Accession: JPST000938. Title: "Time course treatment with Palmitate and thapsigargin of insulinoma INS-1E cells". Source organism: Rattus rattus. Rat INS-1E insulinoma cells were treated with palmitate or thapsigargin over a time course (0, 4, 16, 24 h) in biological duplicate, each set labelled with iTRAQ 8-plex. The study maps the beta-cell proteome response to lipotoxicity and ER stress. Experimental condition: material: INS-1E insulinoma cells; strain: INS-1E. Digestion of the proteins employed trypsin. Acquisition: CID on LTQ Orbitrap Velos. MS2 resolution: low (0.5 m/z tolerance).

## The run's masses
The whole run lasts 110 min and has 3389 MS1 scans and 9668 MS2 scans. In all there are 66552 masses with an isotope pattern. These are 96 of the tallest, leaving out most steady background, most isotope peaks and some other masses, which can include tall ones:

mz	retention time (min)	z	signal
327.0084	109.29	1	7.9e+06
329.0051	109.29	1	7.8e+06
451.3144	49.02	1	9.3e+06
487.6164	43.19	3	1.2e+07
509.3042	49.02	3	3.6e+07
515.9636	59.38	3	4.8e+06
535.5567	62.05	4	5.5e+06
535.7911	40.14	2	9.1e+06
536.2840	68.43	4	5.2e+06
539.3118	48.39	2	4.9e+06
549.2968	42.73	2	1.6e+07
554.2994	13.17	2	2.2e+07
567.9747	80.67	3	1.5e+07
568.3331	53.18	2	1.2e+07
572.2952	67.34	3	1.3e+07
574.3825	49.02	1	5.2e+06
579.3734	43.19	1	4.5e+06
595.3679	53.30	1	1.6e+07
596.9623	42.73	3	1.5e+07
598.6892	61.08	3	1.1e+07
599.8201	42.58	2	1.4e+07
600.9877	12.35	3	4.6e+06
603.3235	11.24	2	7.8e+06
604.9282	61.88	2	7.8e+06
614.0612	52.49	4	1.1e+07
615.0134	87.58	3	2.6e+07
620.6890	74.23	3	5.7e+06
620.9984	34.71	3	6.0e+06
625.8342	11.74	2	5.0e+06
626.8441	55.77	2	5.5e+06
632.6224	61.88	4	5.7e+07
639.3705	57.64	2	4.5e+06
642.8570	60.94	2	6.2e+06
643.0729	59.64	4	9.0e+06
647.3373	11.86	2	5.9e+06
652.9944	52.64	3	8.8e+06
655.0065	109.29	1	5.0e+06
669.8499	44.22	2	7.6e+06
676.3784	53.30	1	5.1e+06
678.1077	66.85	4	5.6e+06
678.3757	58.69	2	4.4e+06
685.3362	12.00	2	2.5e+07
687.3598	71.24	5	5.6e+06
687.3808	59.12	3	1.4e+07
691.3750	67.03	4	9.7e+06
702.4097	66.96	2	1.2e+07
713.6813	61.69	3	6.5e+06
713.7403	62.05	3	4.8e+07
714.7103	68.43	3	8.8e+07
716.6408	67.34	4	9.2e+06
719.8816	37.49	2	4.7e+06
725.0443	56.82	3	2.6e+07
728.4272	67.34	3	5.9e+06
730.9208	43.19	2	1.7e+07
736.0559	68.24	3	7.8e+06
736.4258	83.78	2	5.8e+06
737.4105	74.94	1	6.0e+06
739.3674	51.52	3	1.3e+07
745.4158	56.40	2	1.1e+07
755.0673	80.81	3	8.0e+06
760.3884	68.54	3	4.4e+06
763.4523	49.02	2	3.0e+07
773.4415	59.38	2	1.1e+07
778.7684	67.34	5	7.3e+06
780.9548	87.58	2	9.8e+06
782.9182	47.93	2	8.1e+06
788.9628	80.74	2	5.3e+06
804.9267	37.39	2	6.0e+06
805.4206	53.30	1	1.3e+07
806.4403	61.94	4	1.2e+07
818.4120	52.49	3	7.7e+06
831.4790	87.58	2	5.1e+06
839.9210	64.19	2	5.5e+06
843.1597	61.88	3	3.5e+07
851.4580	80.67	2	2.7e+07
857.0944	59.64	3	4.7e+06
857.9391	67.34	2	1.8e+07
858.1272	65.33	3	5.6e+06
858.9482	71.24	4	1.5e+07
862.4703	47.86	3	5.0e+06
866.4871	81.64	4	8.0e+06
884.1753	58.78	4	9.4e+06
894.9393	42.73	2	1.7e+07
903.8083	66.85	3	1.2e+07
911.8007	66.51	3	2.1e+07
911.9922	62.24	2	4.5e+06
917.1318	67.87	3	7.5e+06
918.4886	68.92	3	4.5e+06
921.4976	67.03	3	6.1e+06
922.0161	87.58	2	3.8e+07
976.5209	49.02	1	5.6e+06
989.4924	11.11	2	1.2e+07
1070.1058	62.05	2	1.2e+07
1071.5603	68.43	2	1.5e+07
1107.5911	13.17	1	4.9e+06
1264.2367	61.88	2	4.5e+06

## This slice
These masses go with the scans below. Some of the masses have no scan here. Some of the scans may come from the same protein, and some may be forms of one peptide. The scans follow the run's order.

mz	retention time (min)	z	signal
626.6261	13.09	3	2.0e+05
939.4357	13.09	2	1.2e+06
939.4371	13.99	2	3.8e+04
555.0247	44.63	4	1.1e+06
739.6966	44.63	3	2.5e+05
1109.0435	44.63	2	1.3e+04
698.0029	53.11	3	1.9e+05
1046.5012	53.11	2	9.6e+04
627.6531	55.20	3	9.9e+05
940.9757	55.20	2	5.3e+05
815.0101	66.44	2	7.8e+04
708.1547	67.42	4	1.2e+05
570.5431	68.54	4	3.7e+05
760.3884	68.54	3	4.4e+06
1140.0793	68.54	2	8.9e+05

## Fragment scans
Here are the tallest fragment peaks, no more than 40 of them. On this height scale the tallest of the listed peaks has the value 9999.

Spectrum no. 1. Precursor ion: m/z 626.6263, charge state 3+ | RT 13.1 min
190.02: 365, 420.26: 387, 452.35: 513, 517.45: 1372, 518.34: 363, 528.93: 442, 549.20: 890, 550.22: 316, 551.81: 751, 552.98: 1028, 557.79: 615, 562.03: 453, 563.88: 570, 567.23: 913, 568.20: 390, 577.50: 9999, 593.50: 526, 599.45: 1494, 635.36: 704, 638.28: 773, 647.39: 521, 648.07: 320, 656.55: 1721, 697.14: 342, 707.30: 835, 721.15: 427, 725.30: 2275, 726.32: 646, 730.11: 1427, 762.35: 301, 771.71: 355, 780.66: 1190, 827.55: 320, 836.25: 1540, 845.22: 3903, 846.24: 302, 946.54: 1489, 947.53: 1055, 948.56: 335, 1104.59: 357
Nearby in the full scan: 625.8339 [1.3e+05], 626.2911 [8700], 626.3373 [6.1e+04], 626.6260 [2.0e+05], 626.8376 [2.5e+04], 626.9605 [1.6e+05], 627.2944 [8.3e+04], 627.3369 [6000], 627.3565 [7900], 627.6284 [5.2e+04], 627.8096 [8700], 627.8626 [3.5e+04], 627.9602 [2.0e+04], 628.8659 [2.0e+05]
Fragment matches: 452.35 is y3, 528.93 is y6^2, 577.50 is y7^2, 730.11 is y10^2, 780.66 is y11^2, 845.22 is y12^2, 190.02 is b1, 420.26 is b3, 638.28 is b5, 725.30 is b6, 707.30 is b6-H2O, 549.20 is b4-H2O or y4-H2O, 567.23 is b4 or y4, 656.55 is y9^2 or b9^2, 726.32 is b6 M+1
Proposed sequence: (ac)-M(ox)ETM(ox)ASPGK(itraq8)DNYR
How sure: secure
Source protein: Importin subunit alpha (Kpna6, A0A0G2JZS1, Rattus norvegicus)

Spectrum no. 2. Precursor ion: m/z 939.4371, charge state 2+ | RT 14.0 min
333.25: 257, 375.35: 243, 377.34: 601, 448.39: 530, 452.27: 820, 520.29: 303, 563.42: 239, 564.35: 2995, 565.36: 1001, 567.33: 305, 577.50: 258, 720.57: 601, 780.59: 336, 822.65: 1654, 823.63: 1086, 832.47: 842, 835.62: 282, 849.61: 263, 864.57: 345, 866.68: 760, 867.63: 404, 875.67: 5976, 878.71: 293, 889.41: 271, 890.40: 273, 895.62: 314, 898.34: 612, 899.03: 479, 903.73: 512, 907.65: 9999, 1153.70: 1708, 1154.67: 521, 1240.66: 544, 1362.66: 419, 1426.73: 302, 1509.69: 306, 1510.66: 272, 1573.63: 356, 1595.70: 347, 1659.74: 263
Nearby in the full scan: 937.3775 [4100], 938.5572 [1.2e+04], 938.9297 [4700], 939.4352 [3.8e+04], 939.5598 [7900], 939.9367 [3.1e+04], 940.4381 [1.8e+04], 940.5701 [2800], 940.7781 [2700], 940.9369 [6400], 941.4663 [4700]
Same neutral mass as scan 1, at another charge. Shared peaks include that scan's y3, y7^2 and y11^2.
Fragment matches: 452.27 is y3, 1153.70 is y7, 577.50 is y7^2, 1240.66 is y8, 780.59 is y11^2, 822.65 is b7, 1426.73 is b10, 823.63 is b7 M+1, 1154.67 is y7 M+1
Proposed sequence: (ac)-M(ox)ETM(ox)ASPGK(itraq8)DNYR
How sure: probable
Source protein: Importin subunit alpha (Kpna6, A0A0G2JZS1, Rattus norvegicus)

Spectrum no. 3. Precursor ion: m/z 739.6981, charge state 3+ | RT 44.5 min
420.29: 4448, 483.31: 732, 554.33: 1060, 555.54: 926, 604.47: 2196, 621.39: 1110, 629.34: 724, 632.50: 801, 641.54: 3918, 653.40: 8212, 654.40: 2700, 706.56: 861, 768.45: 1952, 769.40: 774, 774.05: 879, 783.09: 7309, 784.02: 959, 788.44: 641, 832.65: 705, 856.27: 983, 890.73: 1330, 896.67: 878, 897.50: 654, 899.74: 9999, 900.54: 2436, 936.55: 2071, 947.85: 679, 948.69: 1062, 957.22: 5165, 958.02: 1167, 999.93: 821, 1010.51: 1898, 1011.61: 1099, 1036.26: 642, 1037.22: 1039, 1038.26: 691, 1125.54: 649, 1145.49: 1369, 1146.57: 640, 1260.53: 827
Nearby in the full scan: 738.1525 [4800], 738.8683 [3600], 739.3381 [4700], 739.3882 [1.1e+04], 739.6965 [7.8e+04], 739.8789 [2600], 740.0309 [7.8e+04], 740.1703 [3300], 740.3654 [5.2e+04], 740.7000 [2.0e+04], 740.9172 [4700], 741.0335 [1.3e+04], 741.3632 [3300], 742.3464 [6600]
Fragment matches: 483.31 is y5, 554.33 is y6, 653.40 is y7, 768.45 is y8, 1010.51 is y10, 1125.54 is y11, 641.54 is y12^2, 856.27 is y17^2, 899.74 is y18^2, 420.29 is b1, 621.39 is b4, 936.55 is b7, 604.47 is b9^2, 783.09 is b12^2, 832.65 is b13^2, 896.67 is b15^2, 632.50 is y12-H2O^2, 774.05 is b12-H2O^2, 654.40 is y7 M+1, 769.40 is y8 M+1, 1011.61 is y10 M+1
Proposed sequence: (itraq8)-DSGGISDRDLEDVAGHGGR
How sure: secure
Source protein: Cd99 protein (Cd99, B4F7A5, Rattus norvegicus)

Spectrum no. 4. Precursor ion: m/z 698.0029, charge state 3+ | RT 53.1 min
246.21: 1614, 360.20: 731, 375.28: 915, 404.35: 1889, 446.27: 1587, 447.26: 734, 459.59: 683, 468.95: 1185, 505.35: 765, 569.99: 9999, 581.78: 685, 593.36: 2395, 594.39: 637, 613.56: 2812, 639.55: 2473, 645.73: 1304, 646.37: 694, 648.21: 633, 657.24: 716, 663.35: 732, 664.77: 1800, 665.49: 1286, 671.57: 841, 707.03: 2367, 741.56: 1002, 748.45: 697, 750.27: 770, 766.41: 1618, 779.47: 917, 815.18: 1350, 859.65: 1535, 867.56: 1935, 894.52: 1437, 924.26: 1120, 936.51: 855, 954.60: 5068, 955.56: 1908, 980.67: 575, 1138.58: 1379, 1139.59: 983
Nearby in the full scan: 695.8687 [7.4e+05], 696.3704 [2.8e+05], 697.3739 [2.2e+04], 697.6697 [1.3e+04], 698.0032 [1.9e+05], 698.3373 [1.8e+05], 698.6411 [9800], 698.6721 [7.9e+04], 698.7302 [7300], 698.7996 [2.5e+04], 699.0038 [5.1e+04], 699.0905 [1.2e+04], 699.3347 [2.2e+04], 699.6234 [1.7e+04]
Fragment matches: 246.21 is y2, 375.28 is y3, 446.27 is y4, 593.36 is y5, 779.47 is y7, 894.52 is y8, 1138.58 is y10, 569.99 is y10^2, 613.56 is y11^2, 404.35 is b1, 505.35 is b2, 665.49 is b3, 766.41 is b4, 867.56 is b5, 954.60 is b6, 657.24 is b9^2, 707.03 is b10^2, 750.27 is b11^2, 859.65 is b13^2, 924.26 is b14^2, 663.35 is y6-NH3, 748.45 is b4-H2O, 936.51 is b6-H2O, 741.56 is b11-H2O^2, 815.18 is b12-H2O^2, 594.39 is y5 M+1, 955.56 is b6 M+1, 1139.59 is y10 M+1
Proposed sequence: (itraq8)-VTC(cam)TTSPM(ox)DVSFAEAR
How sure: secure
Source protein: Tubulin-specific chaperone D (Tbcd, A0A8I5ZJB6, Rattus norvegicus)

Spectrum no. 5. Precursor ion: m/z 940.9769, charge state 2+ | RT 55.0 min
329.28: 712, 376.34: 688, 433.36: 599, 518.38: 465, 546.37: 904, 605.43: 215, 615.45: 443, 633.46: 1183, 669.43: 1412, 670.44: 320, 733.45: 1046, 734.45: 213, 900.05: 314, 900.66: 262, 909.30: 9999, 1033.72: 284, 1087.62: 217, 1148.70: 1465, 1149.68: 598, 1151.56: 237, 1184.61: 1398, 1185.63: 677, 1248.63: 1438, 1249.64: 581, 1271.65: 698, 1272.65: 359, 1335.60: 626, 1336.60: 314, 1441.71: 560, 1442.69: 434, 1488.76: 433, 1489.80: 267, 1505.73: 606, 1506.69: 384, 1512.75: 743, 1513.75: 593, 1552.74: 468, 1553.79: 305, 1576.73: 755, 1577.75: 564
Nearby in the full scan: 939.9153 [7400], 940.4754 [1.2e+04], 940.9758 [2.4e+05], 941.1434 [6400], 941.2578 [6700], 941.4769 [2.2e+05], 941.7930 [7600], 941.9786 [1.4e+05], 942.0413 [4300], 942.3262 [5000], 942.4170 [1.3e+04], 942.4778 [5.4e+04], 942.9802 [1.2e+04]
Fragment matches: 329.28 is y3, 733.45 is y7, 1151.56 is y11, 1248.63 is y12, 1335.60 is y13, 1505.73 is y15, 376.34 is b1, 433.36 is b2, 546.37 is b3, 633.46 is b4, 1033.72 is b8, 1148.70 is b9, 1552.74 is b13, 1488.76 is y15-NH3, 615.45 is b4-H2O, 518.38 is a3, 605.43 is a4, 734.45 is y7 M+1, 1149.68 is b9 M+1, 1249.64 is y12 M+1, 1336.60 is y13 M+1, 1489.80 is y15-NH3 M+1, 1506.69 is y15 M+1, 1553.79 is b13 M+1
Proposed sequence: (itraq8)-AGLSPGFVDM(ox)GAEPGR
How sure: secure
Source protein: 1-acylglycerol-3-phosphate O-acyltransferase 7 (Lysophosphatidic acid acyltransferase, eta) (Predicted) (Lpcat4, A6HP43, Rattus norvegicus)

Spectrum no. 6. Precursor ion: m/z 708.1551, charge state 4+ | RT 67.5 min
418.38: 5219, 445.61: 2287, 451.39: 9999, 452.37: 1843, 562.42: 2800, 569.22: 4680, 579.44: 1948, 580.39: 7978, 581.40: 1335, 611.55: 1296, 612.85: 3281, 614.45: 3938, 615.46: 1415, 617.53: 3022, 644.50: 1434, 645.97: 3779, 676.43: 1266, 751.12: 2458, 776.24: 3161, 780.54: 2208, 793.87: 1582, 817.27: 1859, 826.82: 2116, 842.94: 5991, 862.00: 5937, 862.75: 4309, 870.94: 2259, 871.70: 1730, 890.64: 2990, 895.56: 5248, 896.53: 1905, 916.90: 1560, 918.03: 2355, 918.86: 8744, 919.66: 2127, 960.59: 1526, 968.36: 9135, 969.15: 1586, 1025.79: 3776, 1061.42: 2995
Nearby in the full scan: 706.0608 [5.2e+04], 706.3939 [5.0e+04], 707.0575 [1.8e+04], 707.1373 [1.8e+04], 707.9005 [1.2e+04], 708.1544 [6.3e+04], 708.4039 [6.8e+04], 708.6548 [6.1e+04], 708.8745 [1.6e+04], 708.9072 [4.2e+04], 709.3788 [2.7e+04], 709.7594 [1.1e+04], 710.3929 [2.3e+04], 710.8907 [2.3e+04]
Fragment matches: 451.39 is y1, 580.39 is y2, 780.54 is y4, 895.56 is y5, 418.38 is b1, 614.45 is b3, 776.24 is b8^2, 826.82 is b9^2, 862.00 is b10^2, 918.86 is b11^2, 968.36 is b12^2, 1025.79 is b13^2, 1061.42 is b14^2, 562.42 is y2-H2O, 452.37 is y1 M+1, 581.40 is y2 M+1, 615.46 is b3 M+1, 896.53 is y5 M+1
Proposed sequence: (itraq8)-IPVPEDK(itraq8)YTALVDAEEK(itraq8)
How sure: secure
Source protein: ATP synthase peripheral stalk subunit d, mitochondrial (Atp5pd, P31399, Rattus norvegicus)

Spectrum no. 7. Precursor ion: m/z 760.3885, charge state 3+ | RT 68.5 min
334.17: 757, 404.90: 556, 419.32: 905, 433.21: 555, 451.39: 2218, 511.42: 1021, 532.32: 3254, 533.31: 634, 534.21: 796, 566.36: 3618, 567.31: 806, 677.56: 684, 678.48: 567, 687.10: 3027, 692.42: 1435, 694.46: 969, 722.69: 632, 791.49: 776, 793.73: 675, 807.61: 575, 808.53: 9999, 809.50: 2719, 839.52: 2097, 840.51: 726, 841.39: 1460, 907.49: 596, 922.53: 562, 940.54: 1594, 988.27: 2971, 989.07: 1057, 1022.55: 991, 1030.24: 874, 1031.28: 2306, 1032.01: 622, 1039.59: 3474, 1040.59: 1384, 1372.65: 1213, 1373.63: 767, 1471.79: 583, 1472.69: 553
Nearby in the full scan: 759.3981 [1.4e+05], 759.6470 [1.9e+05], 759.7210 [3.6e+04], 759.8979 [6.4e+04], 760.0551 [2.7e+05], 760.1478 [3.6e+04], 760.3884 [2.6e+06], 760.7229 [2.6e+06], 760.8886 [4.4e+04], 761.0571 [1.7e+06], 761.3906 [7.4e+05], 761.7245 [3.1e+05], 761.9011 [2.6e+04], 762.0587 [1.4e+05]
Fragment matches: 451.39 is y1, 566.36 is y2, 694.46 is y3, 808.53 is y5, 404.90 is y5^2, 907.49 is y6, 1022.55 is y7, 419.32 is b1, 532.32 is b2, 692.42 is b3, 839.52 is b4, 940.54 is b5, 1039.59 is b6, 1372.65 is b8, 687.10 is b8^2, 1471.79 is b9, 793.73 is b11^2, 791.49 is y5-NH3, 533.31 is b2 M+1, 567.31 is y2 M+1, 809.50 is y5 M+1, 840.51 is b4 M+1, 1040.59 is b6 M+1, 1373.63 is b8 M+1, 1472.69 is b9 M+1
Proposed sequence: (itraq8)-NIC(cam)FTVW(diox)DVGGQDK(itraq8)
How sure: probable
Source protein: ADP-ribosylation factor 5 (Arf5, P84083, Rattus norvegicus) (or a close relative)

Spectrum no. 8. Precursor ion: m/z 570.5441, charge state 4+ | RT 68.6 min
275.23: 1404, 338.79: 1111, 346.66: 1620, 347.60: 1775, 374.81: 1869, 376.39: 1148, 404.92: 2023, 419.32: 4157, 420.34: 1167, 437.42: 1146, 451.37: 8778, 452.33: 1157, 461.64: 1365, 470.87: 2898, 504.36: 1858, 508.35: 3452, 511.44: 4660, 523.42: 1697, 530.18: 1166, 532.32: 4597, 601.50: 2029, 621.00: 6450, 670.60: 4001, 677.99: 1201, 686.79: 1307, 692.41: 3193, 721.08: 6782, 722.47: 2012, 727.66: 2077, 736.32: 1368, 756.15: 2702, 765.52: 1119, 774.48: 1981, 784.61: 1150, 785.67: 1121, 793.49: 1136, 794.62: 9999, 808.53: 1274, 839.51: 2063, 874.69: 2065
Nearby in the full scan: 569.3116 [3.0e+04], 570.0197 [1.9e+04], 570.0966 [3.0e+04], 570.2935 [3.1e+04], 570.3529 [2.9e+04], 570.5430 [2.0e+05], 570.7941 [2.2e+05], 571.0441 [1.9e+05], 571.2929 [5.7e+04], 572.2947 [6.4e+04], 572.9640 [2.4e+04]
The same neutral mass as scan 7, at another charge and at about the same time. Shared peaks include that scan's b2, b3, b4, b8^2, b11^2, y1, y5 and y5^2.
Fragment matches: 451.37 is y1, 376.39 is y4^2, 808.53 is y5, 404.92 is y5^2, 621.00 is y8^2, 670.60 is y9^2, 721.08 is y10^2, 794.62 is y11^2, 874.69 is y12^2, 419.32 is b1, 532.32 is b2, 692.41 is b3, 839.51 is b4, 686.79 is b8^2, 736.32 is b9^2, 793.49 is b11^2, 677.99 is b8-H2O^2, 756.15 is b10-H2O^2, 784.61 is b11-H2O^2, 504.36 is a2, 420.34 is b1 M+1, 452.33 is y1 M+1
Proposed sequence: (itraq8)-NIC(cam)FTVW(diox)DVGGQDK(itraq8)
How sure: probable
Source protein: ADP-ribosylation factor 5 (Arf5, P84083, Rattus norvegicus) (or a close relative)

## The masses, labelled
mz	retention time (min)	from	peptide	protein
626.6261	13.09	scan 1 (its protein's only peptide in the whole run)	(ac)-M(ox)ETM(ox)ASPGK(itraq8)DNYR	Kpna6 (rests on one peptide)
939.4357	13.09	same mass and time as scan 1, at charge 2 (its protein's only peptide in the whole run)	(ac)-M(ox)ETM(ox)ASPGK(itraq8)DNYR	Kpna6 (rests on one peptide)
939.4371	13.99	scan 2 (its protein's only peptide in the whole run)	(ac)-M(ox)ETM(ox)ASPGK(itraq8)DNYR	Kpna6 (rests on one peptide)
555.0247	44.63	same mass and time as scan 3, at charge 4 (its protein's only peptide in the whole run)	(itraq8)-DSGGISDRDLEDVAGHGGR	Cd99 (rests on one peptide)
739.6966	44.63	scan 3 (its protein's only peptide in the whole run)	(itraq8)-DSGGISDRDLEDVAGHGGR	Cd99 (rests on one peptide)
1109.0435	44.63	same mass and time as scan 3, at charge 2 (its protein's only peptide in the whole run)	(itraq8)-DSGGISDRDLEDVAGHGGR	Cd99 (rests on one peptide)
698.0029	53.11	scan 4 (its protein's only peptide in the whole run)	(itraq8)-VTC(cam)TTSPM(ox)DVSFAEAR	Tbcd (rests on one peptide)
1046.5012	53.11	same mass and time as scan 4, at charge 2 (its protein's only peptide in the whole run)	(itraq8)-VTC(cam)TTSPM(ox)DVSFAEAR	Tbcd (rests on one peptide)
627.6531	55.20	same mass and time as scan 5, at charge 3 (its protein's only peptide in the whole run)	(itraq8)-AGLSPGFVDM(ox)GAEPGR	Lpcat4 (rests on one peptide)
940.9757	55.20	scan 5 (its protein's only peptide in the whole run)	(itraq8)-AGLSPGFVDM(ox)GAEPGR	Lpcat4 (rests on one peptide)
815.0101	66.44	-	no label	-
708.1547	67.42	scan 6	(itraq8)-IPVPEDK(itraq8)YTALVDAEEK(itraq8)	Atp5pd
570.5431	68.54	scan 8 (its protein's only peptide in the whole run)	(itraq8)-NIC(cam)FTVW(diox)DVGGQDK(itraq8)	Arf5 (or a close relative) (rests on one peptide)
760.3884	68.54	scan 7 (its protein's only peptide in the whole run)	(itraq8)-NIC(cam)FTVW(diox)DVGGQDK(itraq8)	Arf5 (or a close relative) (rests on one peptide)
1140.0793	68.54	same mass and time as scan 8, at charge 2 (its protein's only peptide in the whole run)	(itraq8)-NIC(cam)FTVW(diox)DVGGQDK(itraq8)	Arf5 (or a close relative) (rests on one peptide)